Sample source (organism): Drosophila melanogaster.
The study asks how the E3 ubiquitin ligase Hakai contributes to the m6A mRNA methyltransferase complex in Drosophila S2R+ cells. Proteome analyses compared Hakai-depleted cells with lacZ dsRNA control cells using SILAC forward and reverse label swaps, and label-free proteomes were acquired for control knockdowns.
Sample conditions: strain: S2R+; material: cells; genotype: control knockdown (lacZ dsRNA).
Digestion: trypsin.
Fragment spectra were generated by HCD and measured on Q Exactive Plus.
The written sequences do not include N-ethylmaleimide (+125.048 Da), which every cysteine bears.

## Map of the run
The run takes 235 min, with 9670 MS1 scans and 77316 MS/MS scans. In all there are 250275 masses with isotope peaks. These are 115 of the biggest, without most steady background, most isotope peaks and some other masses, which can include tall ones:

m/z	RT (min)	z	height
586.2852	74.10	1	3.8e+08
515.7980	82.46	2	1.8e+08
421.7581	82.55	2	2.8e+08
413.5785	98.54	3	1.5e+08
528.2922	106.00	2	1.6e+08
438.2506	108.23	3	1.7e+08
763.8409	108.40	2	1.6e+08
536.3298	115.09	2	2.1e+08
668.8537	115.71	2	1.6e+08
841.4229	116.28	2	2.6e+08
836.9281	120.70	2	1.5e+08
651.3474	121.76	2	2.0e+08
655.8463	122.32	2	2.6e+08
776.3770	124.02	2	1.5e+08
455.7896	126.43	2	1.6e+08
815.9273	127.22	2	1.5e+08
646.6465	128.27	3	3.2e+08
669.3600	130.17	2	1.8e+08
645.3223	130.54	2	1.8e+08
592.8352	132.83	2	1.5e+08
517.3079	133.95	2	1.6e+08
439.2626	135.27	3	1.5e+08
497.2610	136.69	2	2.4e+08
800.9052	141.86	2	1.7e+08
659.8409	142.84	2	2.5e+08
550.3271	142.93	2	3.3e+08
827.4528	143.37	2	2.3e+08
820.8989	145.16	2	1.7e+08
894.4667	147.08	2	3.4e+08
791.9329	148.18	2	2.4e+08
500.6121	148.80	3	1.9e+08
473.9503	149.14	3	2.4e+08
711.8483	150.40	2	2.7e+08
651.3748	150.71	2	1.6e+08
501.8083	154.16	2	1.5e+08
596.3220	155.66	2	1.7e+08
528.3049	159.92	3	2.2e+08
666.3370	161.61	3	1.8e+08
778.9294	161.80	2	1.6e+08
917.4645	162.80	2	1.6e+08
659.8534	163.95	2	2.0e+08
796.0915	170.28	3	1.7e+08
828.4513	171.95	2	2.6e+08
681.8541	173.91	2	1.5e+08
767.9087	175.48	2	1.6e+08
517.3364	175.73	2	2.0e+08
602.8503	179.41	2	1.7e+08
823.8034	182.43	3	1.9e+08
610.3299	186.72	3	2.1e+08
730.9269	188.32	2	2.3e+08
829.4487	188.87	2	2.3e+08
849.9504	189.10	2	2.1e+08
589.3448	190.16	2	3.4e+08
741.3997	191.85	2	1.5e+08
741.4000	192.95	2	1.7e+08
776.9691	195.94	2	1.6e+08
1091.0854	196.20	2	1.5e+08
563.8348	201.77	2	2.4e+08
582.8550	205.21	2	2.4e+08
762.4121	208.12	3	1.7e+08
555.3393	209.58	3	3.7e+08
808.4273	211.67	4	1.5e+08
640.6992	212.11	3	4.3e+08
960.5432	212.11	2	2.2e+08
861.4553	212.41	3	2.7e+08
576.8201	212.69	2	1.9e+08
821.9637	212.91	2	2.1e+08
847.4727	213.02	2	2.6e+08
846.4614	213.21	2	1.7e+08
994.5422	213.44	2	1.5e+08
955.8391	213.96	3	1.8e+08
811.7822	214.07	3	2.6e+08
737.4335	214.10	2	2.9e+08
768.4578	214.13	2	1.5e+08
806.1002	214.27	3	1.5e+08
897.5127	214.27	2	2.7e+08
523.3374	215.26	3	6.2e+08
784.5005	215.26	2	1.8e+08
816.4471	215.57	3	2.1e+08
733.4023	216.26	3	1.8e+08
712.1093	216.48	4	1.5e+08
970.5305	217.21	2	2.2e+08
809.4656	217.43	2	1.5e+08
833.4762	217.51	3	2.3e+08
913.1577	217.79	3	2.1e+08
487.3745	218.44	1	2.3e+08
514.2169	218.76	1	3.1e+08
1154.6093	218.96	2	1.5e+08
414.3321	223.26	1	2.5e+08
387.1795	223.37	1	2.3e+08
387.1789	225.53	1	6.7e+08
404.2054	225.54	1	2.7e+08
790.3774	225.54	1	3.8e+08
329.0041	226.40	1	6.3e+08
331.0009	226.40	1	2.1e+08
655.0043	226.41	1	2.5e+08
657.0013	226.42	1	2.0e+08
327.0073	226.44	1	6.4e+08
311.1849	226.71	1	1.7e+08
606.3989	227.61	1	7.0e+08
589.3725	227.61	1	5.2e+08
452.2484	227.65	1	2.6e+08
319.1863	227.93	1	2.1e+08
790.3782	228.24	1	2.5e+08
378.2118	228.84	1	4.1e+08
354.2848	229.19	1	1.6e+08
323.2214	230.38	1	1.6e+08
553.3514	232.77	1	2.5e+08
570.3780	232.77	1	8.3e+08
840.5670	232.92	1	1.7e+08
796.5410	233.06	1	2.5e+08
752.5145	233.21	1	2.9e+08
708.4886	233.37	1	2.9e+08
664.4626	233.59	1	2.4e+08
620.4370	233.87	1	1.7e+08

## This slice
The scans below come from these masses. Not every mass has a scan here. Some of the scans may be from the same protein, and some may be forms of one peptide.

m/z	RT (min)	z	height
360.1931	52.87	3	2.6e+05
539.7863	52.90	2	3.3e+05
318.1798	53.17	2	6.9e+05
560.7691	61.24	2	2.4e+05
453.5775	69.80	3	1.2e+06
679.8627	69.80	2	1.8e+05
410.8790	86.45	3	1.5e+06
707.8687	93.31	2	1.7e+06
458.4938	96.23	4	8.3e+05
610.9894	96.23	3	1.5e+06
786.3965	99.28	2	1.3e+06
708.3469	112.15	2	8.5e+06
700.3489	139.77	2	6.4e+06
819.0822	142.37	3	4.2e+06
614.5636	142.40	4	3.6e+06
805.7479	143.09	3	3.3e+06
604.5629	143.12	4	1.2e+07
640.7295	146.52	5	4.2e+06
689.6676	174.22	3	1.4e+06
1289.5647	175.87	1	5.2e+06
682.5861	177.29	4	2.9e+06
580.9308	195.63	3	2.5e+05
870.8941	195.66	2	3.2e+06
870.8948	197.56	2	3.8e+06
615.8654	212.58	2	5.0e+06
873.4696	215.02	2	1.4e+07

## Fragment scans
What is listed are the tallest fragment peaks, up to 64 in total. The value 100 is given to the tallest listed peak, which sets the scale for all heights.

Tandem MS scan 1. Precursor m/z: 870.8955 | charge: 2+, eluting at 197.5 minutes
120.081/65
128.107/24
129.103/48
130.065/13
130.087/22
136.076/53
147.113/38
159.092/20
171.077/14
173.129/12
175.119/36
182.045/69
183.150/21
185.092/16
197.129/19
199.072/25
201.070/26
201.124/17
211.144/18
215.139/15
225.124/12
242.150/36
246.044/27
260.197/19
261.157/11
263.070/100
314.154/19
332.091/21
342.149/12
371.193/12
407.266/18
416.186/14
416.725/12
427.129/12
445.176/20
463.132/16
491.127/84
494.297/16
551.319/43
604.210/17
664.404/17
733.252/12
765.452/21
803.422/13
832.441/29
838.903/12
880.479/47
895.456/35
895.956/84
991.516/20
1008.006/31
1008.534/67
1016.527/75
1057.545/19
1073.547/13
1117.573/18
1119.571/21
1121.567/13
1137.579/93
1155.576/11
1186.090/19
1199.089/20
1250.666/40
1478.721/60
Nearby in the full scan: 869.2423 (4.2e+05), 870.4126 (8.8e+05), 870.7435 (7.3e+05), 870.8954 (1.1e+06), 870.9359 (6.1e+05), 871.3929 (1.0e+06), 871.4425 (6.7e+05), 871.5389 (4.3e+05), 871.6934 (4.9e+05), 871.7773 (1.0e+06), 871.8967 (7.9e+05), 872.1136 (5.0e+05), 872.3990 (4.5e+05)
First choice: DM(ox)CLEQDTLGSFLK (secure)
Assigned peaks:
m/z 147.113: y1
m/z 260.197: y2
m/z 407.266: y3
m/z 494.297: y4
m/z 551.319: y5
m/z 664.404: y6
m/z 765.452: y7
m/z 880.479: y8
m/z 1008.534: y9
m/z 1137.579: y10
m/z 1250.666: y11
m/z 1478.721: y12
m/z 263.070: b2
m/z 491.127: b3
m/z 604.210: b4
m/z 733.252: b5
m/z 129.103: y1-H2O
m/z 130.087: y1-NH3
m/z 991.516: y9-NH3
m/z 1119.571: y10-H2O
m/z 199.072: b2-CH4SO
m/z 427.129: b3-CH4SO
m/z 463.132: a3
m/z 197.129: internal TL-H2O
m/z 215.139: internal TL
m/z 314.154: internal CL-CO
m/z 342.149: internal CL
m/z 371.193: internal LEQ
m/z 120.081: Imm-F

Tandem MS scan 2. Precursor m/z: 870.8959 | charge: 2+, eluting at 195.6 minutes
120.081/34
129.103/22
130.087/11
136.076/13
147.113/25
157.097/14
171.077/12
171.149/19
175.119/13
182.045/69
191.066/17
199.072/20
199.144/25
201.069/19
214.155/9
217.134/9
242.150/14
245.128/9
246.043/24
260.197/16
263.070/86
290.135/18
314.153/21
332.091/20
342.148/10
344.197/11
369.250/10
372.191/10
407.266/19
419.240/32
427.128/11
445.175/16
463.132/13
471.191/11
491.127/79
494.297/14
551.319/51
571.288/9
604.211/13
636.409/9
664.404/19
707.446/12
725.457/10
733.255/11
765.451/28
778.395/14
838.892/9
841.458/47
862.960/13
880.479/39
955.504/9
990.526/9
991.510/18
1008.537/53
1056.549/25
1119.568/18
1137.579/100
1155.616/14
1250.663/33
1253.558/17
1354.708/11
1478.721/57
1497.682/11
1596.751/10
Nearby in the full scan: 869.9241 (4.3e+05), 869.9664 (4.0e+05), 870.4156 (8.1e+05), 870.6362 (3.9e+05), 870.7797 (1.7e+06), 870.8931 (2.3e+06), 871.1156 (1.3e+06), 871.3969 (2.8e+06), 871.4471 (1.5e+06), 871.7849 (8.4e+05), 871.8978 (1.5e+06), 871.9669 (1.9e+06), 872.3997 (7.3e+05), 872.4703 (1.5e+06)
The same precursor as scan 1, but 2 min earlier. The peaks in common include scan 1's y5, y6, y7, y8, y9, y10, y11 and y12.
First choice: DM(ox)CLEQDTLGSFLK (secure)
Assigned peaks:
m/z 147.113: y1
m/z 260.197: y2
m/z 407.266: y3
m/z 494.297: y4
m/z 551.319: y5
m/z 664.404: y6
m/z 765.451: y7
m/z 880.479: y8
m/z 1008.537: y9
m/z 1137.579: y10
m/z 1250.663: y11
m/z 1478.721: y12
m/z 263.070: b2
m/z 491.127: b3
m/z 604.211: b4
m/z 733.255: b5
m/z 129.103: y1-H2O
m/z 130.087: y1-NH3
m/z 990.526: y9-H2O
m/z 991.510: y9-NH3
m/z 1119.568: y10-H2O
m/z 199.072: b2-CH4SO
m/z 427.128: b3-CH4SO
m/z 463.132: a3
m/z 838.892: prec-CH4SO(2+)
m/z 314.153: internal CL-CO
m/z 342.148: internal CL
m/z 471.191: internal CLE
m/z 120.081: Imm-F

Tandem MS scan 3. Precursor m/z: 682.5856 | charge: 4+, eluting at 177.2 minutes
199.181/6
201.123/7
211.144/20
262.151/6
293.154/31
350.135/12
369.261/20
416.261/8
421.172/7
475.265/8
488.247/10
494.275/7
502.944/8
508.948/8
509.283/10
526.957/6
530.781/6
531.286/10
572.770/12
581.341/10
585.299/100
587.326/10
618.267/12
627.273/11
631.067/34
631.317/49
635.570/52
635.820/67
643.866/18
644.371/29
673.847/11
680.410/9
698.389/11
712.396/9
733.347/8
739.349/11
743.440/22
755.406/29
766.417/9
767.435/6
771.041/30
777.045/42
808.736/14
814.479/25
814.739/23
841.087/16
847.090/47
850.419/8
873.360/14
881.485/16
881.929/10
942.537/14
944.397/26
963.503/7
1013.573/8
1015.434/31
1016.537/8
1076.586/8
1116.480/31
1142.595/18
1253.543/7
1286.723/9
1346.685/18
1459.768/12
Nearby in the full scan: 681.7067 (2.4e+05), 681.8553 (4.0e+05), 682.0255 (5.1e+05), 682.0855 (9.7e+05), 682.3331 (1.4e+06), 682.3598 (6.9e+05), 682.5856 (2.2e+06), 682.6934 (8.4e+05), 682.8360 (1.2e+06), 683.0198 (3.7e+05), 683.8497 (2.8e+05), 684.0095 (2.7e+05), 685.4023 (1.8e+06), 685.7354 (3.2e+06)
First choice: ADPLLEQHRADLLHTAACCLER via the M+2 peak (probable)
Assigned peaks:
m/z 873.360: y5
m/z 944.397: y6
m/z 1015.434: y7
m/z 1116.480: y8
m/z 1253.543: y9
m/z 627.273: y9(2+)
m/z 739.349: y17(3+)
m/z 777.045: y18(3+)
m/z 814.739: y19(3+)
m/z 847.090: y20(3+)
m/z 635.570: y20(4+)
m/z 530.781: b9(2+)
m/z 618.267: y9-H2O(2+)
m/z 531.286: b9(2+) isotope
m/z 635.820: y20(4+) isotope

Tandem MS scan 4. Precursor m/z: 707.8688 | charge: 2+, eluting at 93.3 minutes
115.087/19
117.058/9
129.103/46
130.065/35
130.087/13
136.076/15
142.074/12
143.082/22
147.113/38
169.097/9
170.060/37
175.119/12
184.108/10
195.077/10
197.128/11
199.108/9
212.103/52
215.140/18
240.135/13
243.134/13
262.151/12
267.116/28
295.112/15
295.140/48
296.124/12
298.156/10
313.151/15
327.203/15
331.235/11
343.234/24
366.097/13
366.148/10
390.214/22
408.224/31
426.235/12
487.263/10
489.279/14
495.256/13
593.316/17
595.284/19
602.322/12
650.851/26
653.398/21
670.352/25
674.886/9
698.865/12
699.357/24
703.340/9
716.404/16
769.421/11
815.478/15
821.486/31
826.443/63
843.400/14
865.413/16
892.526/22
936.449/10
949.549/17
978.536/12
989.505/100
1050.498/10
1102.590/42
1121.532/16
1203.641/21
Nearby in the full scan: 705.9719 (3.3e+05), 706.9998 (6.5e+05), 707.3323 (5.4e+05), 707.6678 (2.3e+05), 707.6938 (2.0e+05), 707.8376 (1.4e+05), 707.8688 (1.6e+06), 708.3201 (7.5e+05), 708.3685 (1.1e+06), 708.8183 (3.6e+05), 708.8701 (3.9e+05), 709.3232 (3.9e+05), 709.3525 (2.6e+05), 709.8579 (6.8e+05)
First choice: NPTLYGVSHDAIK (secure)
Assigned peaks:
m/z 147.113: y1
m/z 331.235: y3
m/z 670.352: y6
m/z 769.421: y7
m/z 826.443: y8
m/z 989.505: y9
m/z 495.256: y9(2+)
m/z 1102.590: y10
m/z 1203.641: y11
m/z 602.322: y11(2+)
m/z 650.851: y12(2+)
m/z 212.103: b2
m/z 313.151: b3
m/z 426.235: b4
m/z 129.103: y1-H2O
m/z 130.087: y1-NH3
m/z 593.316: y11-H2O(2+)
m/z 195.077: b2-NH3
m/z 295.140: b3-H2O
m/z 296.124: b3-NH3
m/z 408.224: b4-H2O
m/z 184.108: a2
m/z 698.865: prec-H2O(2+)
m/z 699.357: prec-NH3(2+)
m/z 197.128: internal TL-H2O
m/z 199.108: internal PT
m/z 215.140: internal TL
m/z 136.076: Imm-Y

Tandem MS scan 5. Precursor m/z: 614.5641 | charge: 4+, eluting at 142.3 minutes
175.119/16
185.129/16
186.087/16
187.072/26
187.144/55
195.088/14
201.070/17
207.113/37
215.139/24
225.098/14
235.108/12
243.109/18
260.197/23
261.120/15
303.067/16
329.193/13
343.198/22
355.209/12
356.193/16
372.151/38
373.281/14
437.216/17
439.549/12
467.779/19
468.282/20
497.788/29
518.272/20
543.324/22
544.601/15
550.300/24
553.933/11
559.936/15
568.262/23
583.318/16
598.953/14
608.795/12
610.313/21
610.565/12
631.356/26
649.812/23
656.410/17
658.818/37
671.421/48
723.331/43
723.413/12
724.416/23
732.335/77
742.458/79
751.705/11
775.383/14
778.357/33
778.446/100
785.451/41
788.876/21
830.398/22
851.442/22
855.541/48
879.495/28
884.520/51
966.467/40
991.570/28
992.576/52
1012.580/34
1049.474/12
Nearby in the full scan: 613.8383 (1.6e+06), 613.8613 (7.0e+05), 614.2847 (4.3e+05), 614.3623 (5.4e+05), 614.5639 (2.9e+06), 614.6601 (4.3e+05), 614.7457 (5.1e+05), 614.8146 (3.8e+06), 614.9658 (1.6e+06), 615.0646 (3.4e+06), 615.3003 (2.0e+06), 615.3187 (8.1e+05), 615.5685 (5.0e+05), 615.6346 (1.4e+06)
First choice: IASHYYLTHETM(ox)LTYNQLLK (probable)
Assigned peaks:
m/z 260.197: y2
m/z 373.281: y3
m/z 187.144: y3(2+)
m/z 778.446: y6
m/z 879.495: y7
m/z 992.576: y8
m/z 185.129: b2
m/z 658.818: b11(2+)
m/z 439.549: b11(3+)
m/z 732.335: b12(2+)
m/z 788.876: b13(2+)
m/z 559.936: b14(3+)
m/z 649.812: b11-H2O(2+)
m/z 723.331: b12-H2O(2+)
m/z 830.398: b14-H2O(2+)
m/z 610.313: prec-NH3(4+)
m/z 356.193: internal NQL
m/z 610.565: prec-NH3(4+) isotope

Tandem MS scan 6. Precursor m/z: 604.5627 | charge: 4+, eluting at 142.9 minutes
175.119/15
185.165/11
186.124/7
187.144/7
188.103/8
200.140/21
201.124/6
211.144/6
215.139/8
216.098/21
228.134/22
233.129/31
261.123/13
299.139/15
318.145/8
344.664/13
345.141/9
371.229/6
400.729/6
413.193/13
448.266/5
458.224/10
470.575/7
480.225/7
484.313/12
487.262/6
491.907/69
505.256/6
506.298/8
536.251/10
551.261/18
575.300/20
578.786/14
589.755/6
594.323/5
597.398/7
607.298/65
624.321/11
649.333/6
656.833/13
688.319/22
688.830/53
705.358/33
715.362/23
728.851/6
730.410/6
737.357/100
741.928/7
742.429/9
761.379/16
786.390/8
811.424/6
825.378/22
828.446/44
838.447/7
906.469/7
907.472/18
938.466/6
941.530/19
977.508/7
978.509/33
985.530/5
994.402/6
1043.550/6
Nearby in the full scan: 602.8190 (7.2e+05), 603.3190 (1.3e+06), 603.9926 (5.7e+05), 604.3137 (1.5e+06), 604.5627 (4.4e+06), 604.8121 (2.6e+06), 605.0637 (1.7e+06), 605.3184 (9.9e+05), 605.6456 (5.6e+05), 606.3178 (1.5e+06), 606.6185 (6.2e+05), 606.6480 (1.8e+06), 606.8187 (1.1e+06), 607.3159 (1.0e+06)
First choice: NTELKELLPYGFAIHHAGM(ox)TR via the M+1 peak (secure)
Assigned peaks:
m/z 175.119: y1
m/z 480.225: y4
m/z 551.261: y5
m/z 688.319: y6
m/z 344.664: y6(2+)
m/z 825.378: y7
m/z 413.193: y7(2+)
m/z 938.466: y8
m/z 505.256: y9(2+)
m/z 578.786: y10(2+)
m/z 607.298: y11(2+)
m/z 688.830: y12(2+)
m/z 737.357: y13(2+)
m/z 491.907: y13(3+)
m/z 216.098: b2
m/z 345.141: b3
m/z 458.224: b4
m/z 715.362: b6
m/z 828.446: b7
m/z 941.530: b8
m/z 487.262: y5-CH4SO
m/z 624.321: y6-CH4SO
m/z 761.379: y7-CH4SO
m/z 575.300: y11-CH4SO(2+)
m/z 656.833: y12-CH4SO(2+)
m/z 705.358: y13-CH4SO(2+)
m/z 811.424: b7-NH3
m/z 188.103: a2
m/z 211.144: internal LP
m/z 233.129: internal PY-CO
m/z 261.123: internal PY
m/z 318.145: internal PYG
m/z 371.229: internal ELK
m/z 484.313: internal LKEL
m/z 536.251: internal PYGFA
m/z 649.333: internal PYGFAI

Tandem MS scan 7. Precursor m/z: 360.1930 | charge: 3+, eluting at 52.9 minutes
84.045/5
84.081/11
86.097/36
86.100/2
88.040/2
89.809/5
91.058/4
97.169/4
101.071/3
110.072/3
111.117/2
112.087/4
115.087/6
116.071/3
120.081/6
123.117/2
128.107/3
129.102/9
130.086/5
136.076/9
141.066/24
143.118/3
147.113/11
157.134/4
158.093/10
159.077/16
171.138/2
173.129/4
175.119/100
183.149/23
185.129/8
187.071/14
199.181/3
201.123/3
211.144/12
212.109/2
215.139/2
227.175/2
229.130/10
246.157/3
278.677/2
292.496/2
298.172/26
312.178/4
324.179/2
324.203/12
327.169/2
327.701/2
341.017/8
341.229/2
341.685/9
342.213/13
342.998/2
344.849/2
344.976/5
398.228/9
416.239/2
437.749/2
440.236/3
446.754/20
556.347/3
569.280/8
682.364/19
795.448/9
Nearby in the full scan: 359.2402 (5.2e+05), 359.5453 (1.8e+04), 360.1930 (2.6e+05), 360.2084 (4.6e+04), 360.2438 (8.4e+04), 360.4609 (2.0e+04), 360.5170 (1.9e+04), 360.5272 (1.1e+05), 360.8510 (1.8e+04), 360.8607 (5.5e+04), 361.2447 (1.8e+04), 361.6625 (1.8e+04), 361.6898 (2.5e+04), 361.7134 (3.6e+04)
First choice: ADPLLEQHR (secure)
Assigned peaks:
m/z 175.119: y1
m/z 312.178: y2
m/z 440.236: y3
m/z 569.280: y4
m/z 682.364: y5
m/z 341.685: y5(2+)
m/z 795.448: y6
m/z 398.228: y6(2+)
m/z 446.754: y7(2+)
m/z 298.172: y7(3+)
m/z 187.071: b2
m/z 158.093: y1-NH3
m/z 212.109: y3-NH3(2+)
m/z 437.749: y7-H2O(2+)
m/z 159.077: a2
m/z 183.149: internal PL-CO
m/z 199.181: internal LL-CO
m/z 211.144: internal PL
m/z 227.175: internal LL
m/z 84.045: Imm-E-H2O
m/z 86.097: Imm-L/I
m/z 88.040: Imm-D
m/z 101.071: Imm-Q
m/z 110.072: Imm-H
m/z 112.087: Imm-R-NH3

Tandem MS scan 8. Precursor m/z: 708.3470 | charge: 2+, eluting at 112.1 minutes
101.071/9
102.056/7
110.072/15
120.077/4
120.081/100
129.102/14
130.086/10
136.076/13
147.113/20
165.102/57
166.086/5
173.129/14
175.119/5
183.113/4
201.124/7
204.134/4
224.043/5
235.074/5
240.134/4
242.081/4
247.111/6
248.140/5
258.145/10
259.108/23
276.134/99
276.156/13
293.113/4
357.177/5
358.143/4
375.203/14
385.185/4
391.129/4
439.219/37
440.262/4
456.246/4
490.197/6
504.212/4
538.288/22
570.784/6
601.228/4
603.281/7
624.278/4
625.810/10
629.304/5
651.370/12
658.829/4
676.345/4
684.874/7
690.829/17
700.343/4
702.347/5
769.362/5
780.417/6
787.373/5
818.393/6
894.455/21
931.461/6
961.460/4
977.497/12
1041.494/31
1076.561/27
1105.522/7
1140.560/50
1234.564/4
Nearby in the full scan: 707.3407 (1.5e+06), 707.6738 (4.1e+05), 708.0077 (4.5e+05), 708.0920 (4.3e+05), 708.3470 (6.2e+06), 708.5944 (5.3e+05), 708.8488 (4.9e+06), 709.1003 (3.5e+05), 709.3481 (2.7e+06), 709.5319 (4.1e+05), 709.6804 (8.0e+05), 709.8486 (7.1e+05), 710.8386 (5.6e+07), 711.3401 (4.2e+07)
First choice: FQVM(ox)NEIVYEK (secure)
Assigned peaks:
m/z 147.113: y1
m/z 276.156: y2
m/z 439.219: y3
m/z 538.288: y4
m/z 651.370: y5
m/z 780.417: y6
m/z 894.455: y7
m/z 1041.494: y8
m/z 570.784: y9(2+)
m/z 276.134: b2
m/z 375.203: b3
m/z 129.102: y1-H2O
m/z 130.086: y1-NH3
m/z 258.145: y2-H2O
m/z 977.497: y8-CH4SO
m/z 1076.561: y9-CH4SO
m/z 625.810: y10-H2O(2+)
m/z 259.108: b2-NH3
m/z 248.140: a2
m/z 676.345: prec-CH4SO(2+)
m/z 247.111: internal VM(ox)
m/z 293.113: internal YE
m/z 357.177: internal NEI
m/z 391.129: internal M(ox)NE
m/z 456.246: internal NEIV
m/z 490.197: internal VM(ox)NE
m/z 504.212: internal M(ox)NEI
m/z 101.071: Imm-Q
m/z 102.056: Imm-E
m/z 120.081: Imm-F
m/z 136.076: Imm-Y
Probably co-isolated: HTFSGVASVESSSGEAFHVGK [z=3] - y2 204.134, y4 440.262, b6 629.304, b7 700.343, b8 787.373, y9 931.461, y11 1105.522, y12 1234.564

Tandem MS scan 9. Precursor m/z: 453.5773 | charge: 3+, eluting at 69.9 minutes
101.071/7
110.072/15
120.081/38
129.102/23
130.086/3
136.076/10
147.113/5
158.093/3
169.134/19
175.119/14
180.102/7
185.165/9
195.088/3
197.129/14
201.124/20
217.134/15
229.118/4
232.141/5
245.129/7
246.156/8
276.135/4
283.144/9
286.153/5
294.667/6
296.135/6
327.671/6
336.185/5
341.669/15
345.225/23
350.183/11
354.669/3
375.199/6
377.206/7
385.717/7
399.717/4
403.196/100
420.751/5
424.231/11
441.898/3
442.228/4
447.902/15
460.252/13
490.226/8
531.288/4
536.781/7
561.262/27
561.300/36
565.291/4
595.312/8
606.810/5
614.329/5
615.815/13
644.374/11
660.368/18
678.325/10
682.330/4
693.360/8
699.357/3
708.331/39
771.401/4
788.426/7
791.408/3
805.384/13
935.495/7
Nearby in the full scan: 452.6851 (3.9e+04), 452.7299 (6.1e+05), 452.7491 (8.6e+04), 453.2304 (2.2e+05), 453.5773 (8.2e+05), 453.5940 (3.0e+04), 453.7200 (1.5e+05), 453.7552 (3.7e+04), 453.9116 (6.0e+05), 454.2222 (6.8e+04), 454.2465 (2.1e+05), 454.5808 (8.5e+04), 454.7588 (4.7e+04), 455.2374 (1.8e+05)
First choice: KTGHFQVTDLGR (secure)
Assigned peaks:
m/z 175.119: y1
m/z 232.141: y2
m/z 345.225: y3
m/z 460.252: y4
m/z 561.300: y5
m/z 660.368: y6
m/z 788.426: y7
m/z 935.495: y8
m/z 536.781: y9(2+)
m/z 565.291: y10(2+)
m/z 615.815: y11(2+)
m/z 424.231: b4
m/z 286.153: b5(2+)
m/z 699.357: b6
m/z 350.183: b6(2+)
m/z 399.717: b7(2+)
m/z 158.093: y1-NH3
m/z 771.401: y7-NH3
m/z 606.810: y11-H2O(2+)
m/z 682.330: b6-NH3
m/z 341.669: b6-NH3(2+)
m/z 447.902: prec-NH3(3+)
m/z 296.135: internal TGH
m/z 101.071: Imm-Q
m/z 110.072: Imm-H
m/z 120.081: Imm-F
Probably co-isolated: VPFADEAR [z=2] - b2 197.129, y2 246.156, y3 375.199, y4 490.226, y5 561.262, y6 708.331, y7 805.384

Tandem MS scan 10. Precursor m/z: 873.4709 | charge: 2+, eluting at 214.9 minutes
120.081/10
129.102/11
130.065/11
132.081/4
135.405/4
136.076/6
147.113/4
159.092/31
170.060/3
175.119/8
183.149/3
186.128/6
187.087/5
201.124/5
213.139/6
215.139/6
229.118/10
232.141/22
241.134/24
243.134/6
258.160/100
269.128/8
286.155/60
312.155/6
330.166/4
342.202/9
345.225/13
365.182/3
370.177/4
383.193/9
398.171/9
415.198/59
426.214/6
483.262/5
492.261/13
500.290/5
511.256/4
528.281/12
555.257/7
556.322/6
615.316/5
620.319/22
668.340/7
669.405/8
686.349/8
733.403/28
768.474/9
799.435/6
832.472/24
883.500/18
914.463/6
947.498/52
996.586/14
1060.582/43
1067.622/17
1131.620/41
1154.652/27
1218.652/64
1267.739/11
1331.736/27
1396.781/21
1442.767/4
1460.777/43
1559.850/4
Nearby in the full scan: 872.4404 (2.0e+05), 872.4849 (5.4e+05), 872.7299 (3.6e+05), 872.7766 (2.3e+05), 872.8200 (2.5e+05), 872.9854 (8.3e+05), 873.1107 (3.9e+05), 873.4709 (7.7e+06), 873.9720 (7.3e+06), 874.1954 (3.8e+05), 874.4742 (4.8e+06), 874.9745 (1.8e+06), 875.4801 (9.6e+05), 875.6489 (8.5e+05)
First choice: WVELSALDVLQM(ox)LGR (probable)
Assigned peaks:
m/z 175.119: y1
m/z 232.141: y2
m/z 345.225: y3
m/z 492.261: y4
m/z 620.319: y5
m/z 733.403: y6
m/z 832.472: y7
m/z 947.498: y8
m/z 1060.582: y9
m/z 1131.620: y10
m/z 1218.652: y11
m/z 1331.736: y12
m/z 1460.777: y13
m/z 1559.850: y14
m/z 286.155: b2
m/z 415.198: b3
m/z 528.281: b4
m/z 615.316: b5
m/z 686.349: b6
m/z 799.435: b7
m/z 914.463: b8
m/z 556.322: y5-CH4SO
m/z 669.405: y6-CH4SO
m/z 768.474: y7-CH4SO
m/z 883.500: y8-CH4SO
m/z 996.586: y9-CH4SO
m/z 1067.622: y10-CH4SO
m/z 1154.652: y11-CH4SO
m/z 1267.739: y12-CH4SO
m/z 1396.781: y13-CH4SO
m/z 1442.767: y13-H2O
m/z 668.340: b6-H2O
m/z 258.160: a2
m/z 500.290: a4
m/z 201.124: internal LS
m/z 215.139: internal EL-CO
m/z 229.118: internal VE
m/z 243.134: internal EL
m/z 312.155: internal ELS-H2O
m/z 330.166: internal ELS
m/z 342.202: internal VEL
m/z 159.092: Imm-W

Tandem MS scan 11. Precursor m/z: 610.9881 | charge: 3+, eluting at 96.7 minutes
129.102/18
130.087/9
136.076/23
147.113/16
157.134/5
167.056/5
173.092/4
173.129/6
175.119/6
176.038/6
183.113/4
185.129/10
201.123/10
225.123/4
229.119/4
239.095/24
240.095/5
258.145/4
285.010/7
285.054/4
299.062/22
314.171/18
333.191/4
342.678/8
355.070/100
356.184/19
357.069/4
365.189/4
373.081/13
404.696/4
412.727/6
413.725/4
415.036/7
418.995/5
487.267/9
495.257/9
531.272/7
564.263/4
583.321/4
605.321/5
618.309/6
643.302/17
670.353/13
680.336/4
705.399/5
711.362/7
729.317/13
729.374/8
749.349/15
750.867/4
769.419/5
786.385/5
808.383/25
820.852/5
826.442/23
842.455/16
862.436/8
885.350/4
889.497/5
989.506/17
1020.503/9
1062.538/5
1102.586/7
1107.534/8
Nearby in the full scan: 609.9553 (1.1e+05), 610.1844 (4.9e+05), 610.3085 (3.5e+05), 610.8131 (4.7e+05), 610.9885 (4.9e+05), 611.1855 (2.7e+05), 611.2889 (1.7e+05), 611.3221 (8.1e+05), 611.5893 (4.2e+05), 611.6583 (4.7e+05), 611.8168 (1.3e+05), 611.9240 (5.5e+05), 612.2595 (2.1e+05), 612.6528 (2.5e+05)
Compared with scan 4, this peptide measures about 416.22 Da heavier. The peaks in common include scan 4's y1, y6, y7, y8, y9, y9(2+) and y10. Moved by the same mass: that scan's b3 to 729.374 (b6 here), b4 to 842.455 (b7 here).
First choice: M(ox)LRNPTLYGVSHDAIK (secure)
Assigned peaks:
m/z 147.113: y1
m/z 583.321: y5
m/z 670.353: y6
m/z 769.419: y7
m/z 826.442: y8
m/z 413.725: y8(2+)
m/z 989.506: y9
m/z 495.257: y9(2+)
m/z 1102.586: y10
m/z 531.272: b4
m/z 729.374: b6
m/z 365.189: b6(2+)
m/z 842.455: b7
m/z 1062.538: b9
m/z 750.867: b13(2+)
m/z 786.385: b14(2+)
m/z 129.102: y1-H2O
m/z 130.087: y1-NH3
m/z 711.362: b6-H2O
m/z 356.184: b6-H2O(2+)
m/z 412.727: b7-H2O(2+)
m/z 136.076: Imm-Y

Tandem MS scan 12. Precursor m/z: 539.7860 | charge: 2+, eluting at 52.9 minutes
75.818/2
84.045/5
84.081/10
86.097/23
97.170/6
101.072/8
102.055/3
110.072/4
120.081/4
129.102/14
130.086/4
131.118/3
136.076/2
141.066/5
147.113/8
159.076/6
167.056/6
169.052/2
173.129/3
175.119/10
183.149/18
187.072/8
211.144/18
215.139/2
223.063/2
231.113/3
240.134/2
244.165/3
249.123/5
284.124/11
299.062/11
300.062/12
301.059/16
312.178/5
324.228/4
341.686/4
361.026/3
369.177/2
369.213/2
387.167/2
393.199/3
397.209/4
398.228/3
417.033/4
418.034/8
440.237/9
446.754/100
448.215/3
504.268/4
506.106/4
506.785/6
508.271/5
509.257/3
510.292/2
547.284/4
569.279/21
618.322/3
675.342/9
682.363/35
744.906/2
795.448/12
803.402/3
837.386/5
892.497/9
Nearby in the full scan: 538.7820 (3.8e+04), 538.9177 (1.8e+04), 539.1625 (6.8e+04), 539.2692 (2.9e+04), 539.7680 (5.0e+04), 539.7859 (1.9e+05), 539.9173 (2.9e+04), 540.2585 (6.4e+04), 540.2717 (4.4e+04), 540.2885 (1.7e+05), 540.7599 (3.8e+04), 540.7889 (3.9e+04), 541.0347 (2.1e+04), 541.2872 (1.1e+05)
The same neutral mass as scan 7, at another charge and at about the same time. Recurring here: that scan's y2, y3, y4, y5, y5(2+), y6, y6(2+) and y7(2+).
First choice: ADPLLEQHR (secure)
Assigned peaks:
m/z 175.119: y1
m/z 312.178: y2
m/z 440.237: y3
m/z 569.279: y4
m/z 682.363: y5
m/z 341.686: y5(2+)
m/z 795.448: y6
m/z 398.228: y6(2+)
m/z 892.497: y7
m/z 446.754: y7(2+)
m/z 504.268: y8(2+)
m/z 187.072: b2
m/z 284.124: b3
m/z 397.209: b4
m/z 510.292: b5
m/z 159.076: a2
m/z 369.213: a4
m/z 183.149: internal PL-CO
m/z 211.144: internal PL
m/z 324.228: internal PLL
m/z 84.045: Imm-E-H2O
m/z 86.097: Imm-L/I
m/z 101.072: Imm-Q
m/z 102.055: Imm-E
m/z 110.072: Imm-H
Probably co-isolated: EFQGAVDSAR [z=2] - y4 448.215, y5 547.284, y6 618.322, y7 675.342, y8 803.402

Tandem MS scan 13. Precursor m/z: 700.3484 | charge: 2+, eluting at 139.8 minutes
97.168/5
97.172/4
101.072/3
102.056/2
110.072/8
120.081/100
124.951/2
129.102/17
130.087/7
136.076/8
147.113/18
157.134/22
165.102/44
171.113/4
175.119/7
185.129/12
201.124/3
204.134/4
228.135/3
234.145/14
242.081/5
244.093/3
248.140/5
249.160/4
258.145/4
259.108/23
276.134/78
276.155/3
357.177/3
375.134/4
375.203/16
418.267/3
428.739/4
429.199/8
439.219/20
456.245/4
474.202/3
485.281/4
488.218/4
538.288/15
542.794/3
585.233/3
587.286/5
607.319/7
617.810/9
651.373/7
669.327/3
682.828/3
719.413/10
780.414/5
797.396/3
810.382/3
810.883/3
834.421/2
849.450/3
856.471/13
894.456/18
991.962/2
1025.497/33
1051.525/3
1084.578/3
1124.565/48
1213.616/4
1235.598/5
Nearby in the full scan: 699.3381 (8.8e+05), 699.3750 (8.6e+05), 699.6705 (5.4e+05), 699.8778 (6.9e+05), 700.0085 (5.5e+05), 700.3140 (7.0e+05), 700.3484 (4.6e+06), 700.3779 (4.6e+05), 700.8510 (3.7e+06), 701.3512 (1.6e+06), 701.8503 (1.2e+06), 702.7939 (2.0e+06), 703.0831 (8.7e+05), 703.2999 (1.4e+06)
Against scan 8, this peptide measures about 16.00 Da lighter. Shared peaks include that scan's b3, y1, y2, y3, y4, y5, y6 and y7. Moved by the same mass: that scan's y8 to 1025.497.
First choice: FQVMNEIVYEK (secure)
Assigned peaks:
m/z 147.113: y1
m/z 276.155: y2
m/z 439.219: y3
m/z 538.288: y4
m/z 651.373: y5
m/z 780.414: y6
m/z 894.456: y7
m/z 1025.497: y8
m/z 276.134: b2
m/z 375.203: b3
m/z 129.102: y1-H2O
m/z 130.087: y1-NH3
m/z 258.145: y2-H2O
m/z 617.810: y10-H2O(2+)
m/z 259.108: b2-NH3
m/z 248.140: a2
m/z 228.135: internal QV
m/z 244.093: internal NE
m/z 357.177: internal NEI
m/z 375.134: internal MNE
m/z 456.245: internal NEIV
m/z 474.202: internal VMNE
m/z 488.218: internal MNEI
m/z 101.072: Imm-Q
m/z 102.056: Imm-E
m/z 120.081: Imm-F
m/z 136.076: Imm-Y
Probably co-isolated: AIEDIHGLMALSK [z=2] - b2 185.129, y2 234.145, y4 418.267, b4 429.199, y7 719.413, b8 849.450, y8 856.471, b10 1051.525, y10 1084.578

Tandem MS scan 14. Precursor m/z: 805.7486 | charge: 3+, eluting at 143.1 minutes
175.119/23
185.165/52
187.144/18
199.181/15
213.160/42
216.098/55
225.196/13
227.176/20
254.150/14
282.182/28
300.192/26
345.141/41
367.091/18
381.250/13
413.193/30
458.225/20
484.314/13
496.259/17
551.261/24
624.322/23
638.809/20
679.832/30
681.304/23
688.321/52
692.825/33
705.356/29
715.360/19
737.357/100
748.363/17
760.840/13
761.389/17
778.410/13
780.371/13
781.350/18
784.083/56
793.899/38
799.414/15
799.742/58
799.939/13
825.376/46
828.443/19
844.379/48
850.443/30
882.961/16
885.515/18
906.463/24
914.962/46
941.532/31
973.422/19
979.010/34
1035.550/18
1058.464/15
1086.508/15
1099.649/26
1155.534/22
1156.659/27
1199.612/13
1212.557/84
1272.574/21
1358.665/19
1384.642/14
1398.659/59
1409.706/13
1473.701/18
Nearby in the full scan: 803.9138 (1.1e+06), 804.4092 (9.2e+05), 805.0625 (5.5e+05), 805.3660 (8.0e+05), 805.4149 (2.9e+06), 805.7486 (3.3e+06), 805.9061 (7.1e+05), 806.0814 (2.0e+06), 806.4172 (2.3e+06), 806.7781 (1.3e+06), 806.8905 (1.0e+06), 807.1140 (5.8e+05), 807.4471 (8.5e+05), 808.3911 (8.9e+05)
First choice: NTELKELLPYGFAIHHAGM(ox)TR via the M+1 peak (secure)
Assigned peaks:
m/z 175.119: y1
m/z 551.261: y5
m/z 688.321: y6
m/z 825.376: y7
m/z 413.193: y7(2+)
m/z 1473.701: y13
m/z 737.357: y13(2+)
m/z 793.899: y14(2+)
m/z 850.443: y15(2+)
m/z 914.962: y16(2+)
m/z 979.010: y17(2+)
m/z 1035.550: y18(2+)
m/z 216.098: b2
m/z 345.141: b3
m/z 458.225: b4
m/z 715.360: b6
m/z 828.443: b7
m/z 941.532: b8
m/z 624.322: y6-CH4SO
m/z 1409.706: y13-CH4SO
m/z 705.356: y13-CH4SO(2+)
m/z 882.961: y16-CH4SO(2+)
m/z 784.083: prec-CH4SO(3+)
m/z 799.414: prec-H2O(3+)
m/z 799.742: prec-NH3(3+)
m/z 199.181: internal LL-CO
m/z 227.176: internal LL
m/z 484.314: internal LKEL

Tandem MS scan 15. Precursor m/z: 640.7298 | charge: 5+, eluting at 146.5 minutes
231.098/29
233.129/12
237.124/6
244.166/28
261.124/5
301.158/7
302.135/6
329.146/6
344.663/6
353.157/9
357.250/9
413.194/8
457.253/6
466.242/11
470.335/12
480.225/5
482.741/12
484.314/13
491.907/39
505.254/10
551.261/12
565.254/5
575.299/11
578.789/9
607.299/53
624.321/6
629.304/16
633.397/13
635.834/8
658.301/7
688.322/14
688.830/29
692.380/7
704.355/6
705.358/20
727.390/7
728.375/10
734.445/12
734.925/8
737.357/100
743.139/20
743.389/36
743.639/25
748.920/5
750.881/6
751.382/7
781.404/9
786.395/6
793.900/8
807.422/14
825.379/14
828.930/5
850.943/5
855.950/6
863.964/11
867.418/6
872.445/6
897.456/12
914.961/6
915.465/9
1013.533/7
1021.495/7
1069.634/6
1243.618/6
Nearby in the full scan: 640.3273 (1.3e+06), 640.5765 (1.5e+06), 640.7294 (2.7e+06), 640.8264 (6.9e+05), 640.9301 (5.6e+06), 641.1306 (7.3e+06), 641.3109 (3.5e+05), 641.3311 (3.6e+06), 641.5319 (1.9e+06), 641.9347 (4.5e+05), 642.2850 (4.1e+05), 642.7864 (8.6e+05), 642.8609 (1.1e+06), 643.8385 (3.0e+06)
First choice: TEAEQVKNTELKELLPYGFAIHHAGM(ox)TR (secure)
Assigned peaks:
m/z 480.225: y4
m/z 551.261: y5
m/z 688.322: y6
m/z 344.663: y6(2+)
m/z 825.379: y7
m/z 413.194: y7(2+)
m/z 505.254: y9(2+)
m/z 578.789: y10(2+)
m/z 607.299: y11(2+)
m/z 688.830: y12(2+)
m/z 737.357: y13(2+)
m/z 491.907: y13(3+)
m/z 793.900: y14(2+)
m/z 914.961: y16(2+)
m/z 231.098: b2
m/z 302.135: b3
m/z 658.301: b6
m/z 786.395: b7
m/z 1243.618: b11
m/z 750.881: b13(2+)
m/z 807.422: b14(2+)
m/z 863.964: b15(2+)
m/z 624.321: y6-CH4SO
m/z 575.299: y11-CH4SO(2+)
m/z 705.358: y13-CH4SO(2+)
m/z 1013.533: b18-H2O(2+)
m/z 233.129: internal PY-CO
m/z 261.124: internal PY
m/z 329.146: internal AEQ
m/z 484.314: internal LKEL
m/z 751.382: b13(2+) isotope
m/z 915.465: y16(2+) isotope
Probably co-isolated: TNHIYVSSDDIKETGYTYILPK [z=4] - y2 244.166, b3 353.157, y3 357.250, b4 466.242, y4 470.335, b5 629.304, y5 633.397, b6 728.375, y6 734.445

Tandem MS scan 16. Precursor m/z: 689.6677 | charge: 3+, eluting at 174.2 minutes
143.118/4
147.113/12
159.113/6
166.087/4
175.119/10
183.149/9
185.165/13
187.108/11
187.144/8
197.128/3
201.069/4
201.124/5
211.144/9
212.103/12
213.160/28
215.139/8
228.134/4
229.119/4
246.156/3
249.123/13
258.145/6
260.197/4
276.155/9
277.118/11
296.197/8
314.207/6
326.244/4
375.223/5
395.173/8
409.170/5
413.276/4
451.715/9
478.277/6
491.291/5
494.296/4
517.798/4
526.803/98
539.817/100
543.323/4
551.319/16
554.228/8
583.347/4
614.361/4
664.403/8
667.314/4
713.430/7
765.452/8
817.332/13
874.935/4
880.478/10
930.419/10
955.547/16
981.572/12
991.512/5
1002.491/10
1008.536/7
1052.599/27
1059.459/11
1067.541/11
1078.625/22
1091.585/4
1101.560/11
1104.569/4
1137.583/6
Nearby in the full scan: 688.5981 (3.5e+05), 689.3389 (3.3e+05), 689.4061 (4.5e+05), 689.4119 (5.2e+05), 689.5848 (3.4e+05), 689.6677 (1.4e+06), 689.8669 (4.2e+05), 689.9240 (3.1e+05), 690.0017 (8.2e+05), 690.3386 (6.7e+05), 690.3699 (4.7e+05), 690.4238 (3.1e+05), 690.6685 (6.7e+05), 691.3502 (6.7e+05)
Compared with scan 2, the neutral mass is about 326.20 Da heavier. The peaks in common include that scan's y2, y4, y5, y6, y7, y8, y9 and y10. Moved by the same mass: scan 2's b3 to 817.332 (b6 here), b4 to 930.419 (b7 here), b5 to 1059.459 (b8 here).
First choice: AVRDM(ox)CLEQDTLGSFLK (secure)
Assigned peaks:
m/z 147.113: y1
m/z 260.197: y2
m/z 494.296: y4
m/z 551.319: y5
m/z 664.403: y6
m/z 765.452: y7
m/z 880.478: y8
m/z 1008.536: y9
m/z 1137.583: y10
m/z 817.332: b6
m/z 409.170: b6(2+)
m/z 930.419: b7
m/z 1059.459: b8
m/z 991.512: y9-NH3
m/z 143.118: a2

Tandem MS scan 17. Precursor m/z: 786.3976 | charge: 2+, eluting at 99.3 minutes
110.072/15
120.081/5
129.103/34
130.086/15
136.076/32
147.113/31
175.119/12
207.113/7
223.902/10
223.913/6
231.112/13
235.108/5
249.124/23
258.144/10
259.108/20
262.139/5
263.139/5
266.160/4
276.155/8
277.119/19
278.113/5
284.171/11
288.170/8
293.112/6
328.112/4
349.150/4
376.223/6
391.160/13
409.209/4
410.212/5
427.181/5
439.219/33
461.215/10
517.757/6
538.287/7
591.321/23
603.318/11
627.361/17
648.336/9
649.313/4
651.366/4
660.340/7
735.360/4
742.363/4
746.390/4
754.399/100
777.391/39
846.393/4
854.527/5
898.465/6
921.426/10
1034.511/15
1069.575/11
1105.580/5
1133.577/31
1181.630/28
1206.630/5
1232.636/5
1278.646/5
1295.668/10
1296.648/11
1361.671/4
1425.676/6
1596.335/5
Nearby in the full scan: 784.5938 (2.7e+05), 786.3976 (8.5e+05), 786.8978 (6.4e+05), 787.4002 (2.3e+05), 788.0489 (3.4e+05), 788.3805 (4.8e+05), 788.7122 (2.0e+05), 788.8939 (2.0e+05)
Relative to scan 8, this peptide measures about 156.10 Da heavier. The peaks in common include that scan's y1, y2, y3, y4 and y5.
First choice: RFQVM(ox)NEIVYEK (probable)
Assigned peaks:
m/z 147.113: y1
m/z 276.155: y2
m/z 439.219: y3
m/z 538.287: y4
m/z 651.366: y5
m/z 921.426: b7
m/z 461.215: b7(2+)
m/z 1034.511: b8
m/z 517.757: b8(2+)
m/z 1133.577: b9
m/z 1296.648: b10
m/z 1425.676: b11
m/z 129.103: y1-H2O
m/z 130.086: y1-NH3
m/z 258.144: y2-H2O
m/z 1069.575: b9-CH4SO
m/z 1232.636: b10-CH4SO
m/z 1105.580: a9
m/z 754.399: prec-CH4SO(2+)
m/z 777.391: prec-H2O(2+)
m/z 376.223: internal IVY
m/z 120.081: Imm-F
m/z 136.076: Imm-Y

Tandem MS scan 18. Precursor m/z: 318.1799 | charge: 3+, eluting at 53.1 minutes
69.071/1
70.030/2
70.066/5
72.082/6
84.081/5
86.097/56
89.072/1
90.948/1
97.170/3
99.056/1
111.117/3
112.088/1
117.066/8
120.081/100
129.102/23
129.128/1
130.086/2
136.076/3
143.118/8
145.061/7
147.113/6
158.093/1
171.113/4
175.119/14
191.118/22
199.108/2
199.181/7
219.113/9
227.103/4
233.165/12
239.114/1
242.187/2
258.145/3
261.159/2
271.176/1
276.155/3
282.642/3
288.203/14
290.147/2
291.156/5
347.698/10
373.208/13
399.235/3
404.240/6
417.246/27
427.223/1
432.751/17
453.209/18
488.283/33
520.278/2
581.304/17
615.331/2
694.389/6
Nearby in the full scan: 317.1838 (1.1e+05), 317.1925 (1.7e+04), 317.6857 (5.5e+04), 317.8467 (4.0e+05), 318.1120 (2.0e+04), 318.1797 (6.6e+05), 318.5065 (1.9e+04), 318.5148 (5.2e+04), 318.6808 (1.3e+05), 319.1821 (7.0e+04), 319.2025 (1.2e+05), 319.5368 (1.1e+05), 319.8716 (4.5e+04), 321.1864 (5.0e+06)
First choice: SGLIKYDR via the M+1 peak (secure)
Assigned peaks:
m/z 175.119: y1
m/z 290.147: y2
m/z 453.209: y3
m/z 581.304: y4
m/z 291.156: y4(2+)
m/z 694.389: y5
m/z 347.698: y5(2+)
m/z 404.240: y6(2+)
m/z 432.751: y7(2+)
m/z 145.061: b2
m/z 258.145: b3
m/z 158.093: y1-NH3
m/z 282.642: y4-NH3(2+)
m/z 117.066: a2
m/z 520.278: internal IKYD
m/z 84.081: Imm-K-NH3
m/z 86.097: Imm-L/I
m/z 112.088: Imm-R-NH3
m/z 136.076: Imm-Y

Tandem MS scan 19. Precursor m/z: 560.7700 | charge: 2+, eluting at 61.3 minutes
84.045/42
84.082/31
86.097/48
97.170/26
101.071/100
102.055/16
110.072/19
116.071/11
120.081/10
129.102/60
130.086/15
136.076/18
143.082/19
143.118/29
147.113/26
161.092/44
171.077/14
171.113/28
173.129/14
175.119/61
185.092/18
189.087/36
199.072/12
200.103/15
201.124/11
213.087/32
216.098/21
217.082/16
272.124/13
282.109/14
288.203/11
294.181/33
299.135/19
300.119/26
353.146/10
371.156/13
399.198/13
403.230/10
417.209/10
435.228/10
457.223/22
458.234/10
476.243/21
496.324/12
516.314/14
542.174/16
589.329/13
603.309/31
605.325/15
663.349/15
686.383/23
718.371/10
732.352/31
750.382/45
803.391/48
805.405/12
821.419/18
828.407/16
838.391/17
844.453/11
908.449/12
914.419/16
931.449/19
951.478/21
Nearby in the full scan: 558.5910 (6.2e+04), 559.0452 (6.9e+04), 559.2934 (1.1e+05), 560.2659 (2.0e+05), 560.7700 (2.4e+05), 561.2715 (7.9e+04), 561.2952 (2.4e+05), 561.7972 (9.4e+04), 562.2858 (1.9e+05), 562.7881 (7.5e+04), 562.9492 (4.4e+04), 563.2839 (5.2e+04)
First choice: (+26)-EGSASM(ox)EVLR (probable)
Assigned peaks:
m/z 175.119: y1
m/z 288.203: y2
m/z 516.314: y4
m/z 663.349: y5
m/z 750.382: y6
m/z 821.419: y7
m/z 908.449: y8
m/z 213.087: b2
m/z 300.119: b3
m/z 371.156: b4
m/z 686.383: y6-CH4SO
m/z 844.453: y8-CH4SO
m/z 282.109: b3-H2O
m/z 353.146: b4-H2O
m/z 185.092: a2
m/z 272.124: a3
m/z 216.098: internal GSA
m/z 84.045: Imm-E-H2O
m/z 86.097: Imm-L/I
m/z 102.055: Imm-E

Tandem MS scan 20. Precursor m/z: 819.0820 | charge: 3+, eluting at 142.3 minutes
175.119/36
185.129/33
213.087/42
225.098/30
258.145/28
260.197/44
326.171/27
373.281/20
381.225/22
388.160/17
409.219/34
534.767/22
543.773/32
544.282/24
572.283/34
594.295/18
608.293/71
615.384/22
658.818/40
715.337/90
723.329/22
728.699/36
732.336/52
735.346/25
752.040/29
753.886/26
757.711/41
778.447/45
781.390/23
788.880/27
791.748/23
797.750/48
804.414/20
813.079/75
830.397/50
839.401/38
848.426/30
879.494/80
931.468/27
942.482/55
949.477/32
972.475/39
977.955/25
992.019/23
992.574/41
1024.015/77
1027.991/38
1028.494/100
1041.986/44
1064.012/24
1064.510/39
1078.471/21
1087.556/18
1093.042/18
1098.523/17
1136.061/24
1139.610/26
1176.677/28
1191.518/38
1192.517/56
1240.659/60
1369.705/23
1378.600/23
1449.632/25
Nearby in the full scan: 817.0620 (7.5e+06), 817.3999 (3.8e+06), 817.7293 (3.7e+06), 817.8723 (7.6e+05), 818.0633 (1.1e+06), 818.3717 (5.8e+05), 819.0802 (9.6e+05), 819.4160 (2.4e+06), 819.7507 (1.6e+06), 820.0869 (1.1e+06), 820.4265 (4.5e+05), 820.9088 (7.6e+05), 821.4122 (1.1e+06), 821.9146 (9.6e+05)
Same neutral mass as scan 5, in a different charge state and at about the same time. Shared peaks include scan 5's b11(2+), b12(2+), b13(2+), y2, y3, y6, y7 and y8.
First choice: IASHYYLTHETM(ox)LTYNQLLK (secure)
Assigned peaks:
m/z 260.197: y2
m/z 373.281: y3
m/z 615.384: y5
m/z 778.447: y6
m/z 879.494: y7
m/z 992.574: y8
m/z 1139.610: y9
m/z 1240.659: y10
m/z 1369.705: y11
m/z 753.886: y12(2+)
m/z 804.414: y13(2+)
m/z 942.482: y15(2+)
m/z 1024.015: y16(2+)
m/z 728.699: y17(3+)
m/z 1136.061: y18(2+)
m/z 757.711: y18(3+)
m/z 781.390: y19(3+)
m/z 185.129: b2
m/z 409.219: b4
m/z 572.283: b5
m/z 735.346: b6
m/z 848.426: b7
m/z 949.477: b8
m/z 543.773: b9(2+)
m/z 608.293: b10(2+)
m/z 658.818: b11(2+)
m/z 732.336: b12(2+)
m/z 788.880: b13(2+)
m/z 839.401: b14(2+)
m/z 977.955: b16(2+)
m/z 1041.986: b17(2+)
m/z 1098.523: b18(2+)
m/z 992.019: y16-CH4SO(2+)
m/z 931.468: b8-H2O
m/z 534.767: b9-H2O(2+)
m/z 723.329: b12-H2O(2+)
m/z 830.397: b14-H2O(2+)
m/z 381.225: a4
m/z 797.750: prec-CH4SO(3+)
m/z 813.079: prec-H2O(3+)
m/z 225.098: internal SH
m/z 388.160: internal SHY

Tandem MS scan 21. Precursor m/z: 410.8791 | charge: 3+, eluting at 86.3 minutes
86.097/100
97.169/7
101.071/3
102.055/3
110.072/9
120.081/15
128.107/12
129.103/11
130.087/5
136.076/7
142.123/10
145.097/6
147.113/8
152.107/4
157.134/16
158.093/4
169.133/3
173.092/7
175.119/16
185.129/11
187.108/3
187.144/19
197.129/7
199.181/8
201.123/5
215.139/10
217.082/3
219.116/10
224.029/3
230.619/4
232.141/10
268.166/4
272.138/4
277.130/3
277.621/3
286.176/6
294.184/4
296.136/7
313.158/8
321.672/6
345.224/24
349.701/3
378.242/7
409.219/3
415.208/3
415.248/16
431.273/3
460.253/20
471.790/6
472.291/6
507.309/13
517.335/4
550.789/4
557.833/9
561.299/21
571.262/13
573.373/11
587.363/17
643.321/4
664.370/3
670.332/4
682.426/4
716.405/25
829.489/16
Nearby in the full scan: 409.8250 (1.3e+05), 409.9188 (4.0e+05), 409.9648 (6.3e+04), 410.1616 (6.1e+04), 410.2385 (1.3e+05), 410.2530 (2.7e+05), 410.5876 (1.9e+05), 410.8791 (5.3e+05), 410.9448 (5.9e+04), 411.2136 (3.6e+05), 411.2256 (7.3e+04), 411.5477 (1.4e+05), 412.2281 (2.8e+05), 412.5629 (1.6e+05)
Relative to scan 9, this peptide measures about 128.09 Da lighter. Shared peaks include scan 9's y1, y2, y3, y4 and y5. Moved by the same mass: that scan's b4 to 296.136 (b3 here), b6 to 571.262 (b5 here).
First choice: TGHFQVTDLGR (secure)
Assigned peaks:
m/z 175.119: y1
m/z 232.141: y2
m/z 345.224: y3
m/z 460.253: y4
m/z 561.299: y5
m/z 296.136: b3
m/z 571.262: b5
m/z 670.332: b6
m/z 158.093: y1-NH3
m/z 277.130: b5-H2O(2+)
m/z 277.621: b5-NH3(2+)
m/z 86.097: Imm-L/I
m/z 101.071: Imm-Q
m/z 110.072: Imm-H
m/z 120.081: Imm-F
Probably co-isolated: LTAIIEGVQKR [z=3] - b2 215.139, b3 286.176, y3 431.273, y5 587.363, y6 716.405, y7 829.489

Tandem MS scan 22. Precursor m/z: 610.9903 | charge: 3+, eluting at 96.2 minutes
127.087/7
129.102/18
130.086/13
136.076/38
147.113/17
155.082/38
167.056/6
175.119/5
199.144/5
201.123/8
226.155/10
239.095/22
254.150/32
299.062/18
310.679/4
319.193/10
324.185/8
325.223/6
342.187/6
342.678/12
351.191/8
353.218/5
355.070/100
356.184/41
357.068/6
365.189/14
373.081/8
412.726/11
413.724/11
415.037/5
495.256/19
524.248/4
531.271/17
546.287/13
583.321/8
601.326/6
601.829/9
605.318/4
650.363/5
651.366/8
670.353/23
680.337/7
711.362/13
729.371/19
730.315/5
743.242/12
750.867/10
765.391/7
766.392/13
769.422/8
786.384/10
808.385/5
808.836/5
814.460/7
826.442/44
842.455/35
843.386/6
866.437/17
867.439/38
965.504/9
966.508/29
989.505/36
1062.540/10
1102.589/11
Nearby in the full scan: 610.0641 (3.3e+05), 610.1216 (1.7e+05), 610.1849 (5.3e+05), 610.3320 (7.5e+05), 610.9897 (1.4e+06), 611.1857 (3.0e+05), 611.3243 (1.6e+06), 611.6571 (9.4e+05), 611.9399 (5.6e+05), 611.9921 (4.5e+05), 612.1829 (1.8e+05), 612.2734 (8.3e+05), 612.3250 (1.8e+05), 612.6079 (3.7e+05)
Same precursor as scan 11 and at about the same time. Shared peaks include that scan's y5, y6, y7, y8, y8(2+), y9, y9(2+) and y10.
First choice: M(ox)LRNPTLYGVSHDAIK (secure)
Assigned peaks:
m/z 147.113: y1
m/z 583.321: y5
m/z 670.353: y6
m/z 769.422: y7
m/z 826.442: y8
m/z 413.724: y8(2+)
m/z 989.505: y9
m/z 495.256: y9(2+)
m/z 1102.589: y10
m/z 531.271: b4
m/z 729.371: b6
m/z 365.189: b6(2+)
m/z 842.455: b7
m/z 1062.540: b9
m/z 750.867: b13(2+)
m/z 786.384: b14(2+)
m/z 129.102: y1-H2O
m/z 130.086: y1-NH3
m/z 711.362: b6-H2O
m/z 356.184: b6-H2O(2+)
m/z 412.726: b7-H2O(2+)
m/z 814.460: a7
m/z 605.318: prec-NH3(3+)
m/z 136.076: Imm-Y

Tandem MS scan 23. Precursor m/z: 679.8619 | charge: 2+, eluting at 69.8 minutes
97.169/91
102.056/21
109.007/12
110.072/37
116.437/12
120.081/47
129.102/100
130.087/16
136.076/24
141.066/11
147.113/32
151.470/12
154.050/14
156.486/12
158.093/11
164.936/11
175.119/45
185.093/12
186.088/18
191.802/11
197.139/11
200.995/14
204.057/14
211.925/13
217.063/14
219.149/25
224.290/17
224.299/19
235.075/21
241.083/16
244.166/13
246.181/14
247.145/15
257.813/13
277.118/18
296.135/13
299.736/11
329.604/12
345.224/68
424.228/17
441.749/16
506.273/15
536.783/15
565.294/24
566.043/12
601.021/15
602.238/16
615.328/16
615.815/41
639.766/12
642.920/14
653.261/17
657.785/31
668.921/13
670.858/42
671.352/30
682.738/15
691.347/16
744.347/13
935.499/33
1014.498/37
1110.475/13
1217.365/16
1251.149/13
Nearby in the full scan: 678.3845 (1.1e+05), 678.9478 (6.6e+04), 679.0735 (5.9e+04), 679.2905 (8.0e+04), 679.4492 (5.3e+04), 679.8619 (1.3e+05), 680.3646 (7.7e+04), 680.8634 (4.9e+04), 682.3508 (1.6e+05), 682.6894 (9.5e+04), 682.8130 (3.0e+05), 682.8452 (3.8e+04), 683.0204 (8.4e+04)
The same neutral mass as scan 9, in a different charge state and at about the same time. Recurring here: scan 9's b4, y1, y3, y8, y9(2+), y10(2+) and y11(2+).
First choice: KTGHFQVTDLGR (secure)
Assigned peaks:
m/z 175.119: y1
m/z 345.224: y3
m/z 935.499: y8
m/z 536.783: y9(2+)
m/z 565.294: y10(2+)
m/z 615.815: y11(2+)
m/z 424.228: b4
m/z 1014.498: b9
m/z 158.093: y1-NH3
m/z 670.858: prec-H2O(2+)
m/z 671.352: prec-NH3(2+)
m/z 296.135: internal TGH
m/z 110.072: Imm-H
m/z 120.081: Imm-F

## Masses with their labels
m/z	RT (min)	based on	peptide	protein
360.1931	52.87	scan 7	ADPLLEQHR	Brr2
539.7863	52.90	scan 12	ADPLLEQHR	Brr2
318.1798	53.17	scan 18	SGLIKYDR via the M+1 peak	Brr2
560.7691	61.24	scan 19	(+26)-EGSASM(ox)EVLR	Brr2
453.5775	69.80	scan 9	KTGHFQVTDLGR	Brr2
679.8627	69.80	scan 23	KTGHFQVTDLGR	Brr2
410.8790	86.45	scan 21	TGHFQVTDLGR	Brr2
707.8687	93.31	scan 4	NPTLYGVSHDAIK	Brr2
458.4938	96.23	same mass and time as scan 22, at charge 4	M(ox)LRNPTLYGVSHDAIK	Brr2
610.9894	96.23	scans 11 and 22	M(ox)LRNPTLYGVSHDAIK	Brr2
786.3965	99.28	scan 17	RFQVM(ox)NEIVYEK	Brr2
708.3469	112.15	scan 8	FQVM(ox)NEIVYEK	Brr2
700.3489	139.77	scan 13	FQVMNEIVYEK	Brr2
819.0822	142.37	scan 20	IASHYYLTHETM(ox)LTYNQLLK	Brr2
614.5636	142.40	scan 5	IASHYYLTHETM(ox)LTYNQLLK	Brr2
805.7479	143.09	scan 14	NTELKELLPYGFAIHHAGM(ox)TR via the M+1 peak	Brr2
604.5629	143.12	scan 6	NTELKELLPYGFAIHHAGM(ox)TR via the M+1 peak	Brr2
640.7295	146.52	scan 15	TEAEQVKNTELKELLPYGFAIHHAGM(ox)TR	Brr2
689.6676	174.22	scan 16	AVRDM(ox)CLEQDTLGSFLK	Brr2
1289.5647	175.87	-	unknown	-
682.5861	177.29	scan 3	ADPLLEQHRADLLHTAACCLER via the M+2 peak	Brr2
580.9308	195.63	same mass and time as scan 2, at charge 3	DM(ox)CLEQDTLGSFLK	Brr2
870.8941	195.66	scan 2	DM(ox)CLEQDTLGSFLK	Brr2
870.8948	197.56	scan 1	DM(ox)CLEQDTLGSFLK	Brr2
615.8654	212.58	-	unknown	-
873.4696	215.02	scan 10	WVELSALDVLQM(ox)LGR	Brr2

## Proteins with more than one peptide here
- Scans 1, 2, 3, 4, 5, 6, 7, 8, 9, 10, 11, 12, 13, 14, 15, 16, 17, 18, 19, 20, 21, 22 and 23: 16 peptides of U5 small nuclear ribonucleoprotein 200 kDa helicase (Brr2, Q9VUV9). These scans cover residues 700-711, 737-791, 841-855 and 929-1006 of its 2142 residues.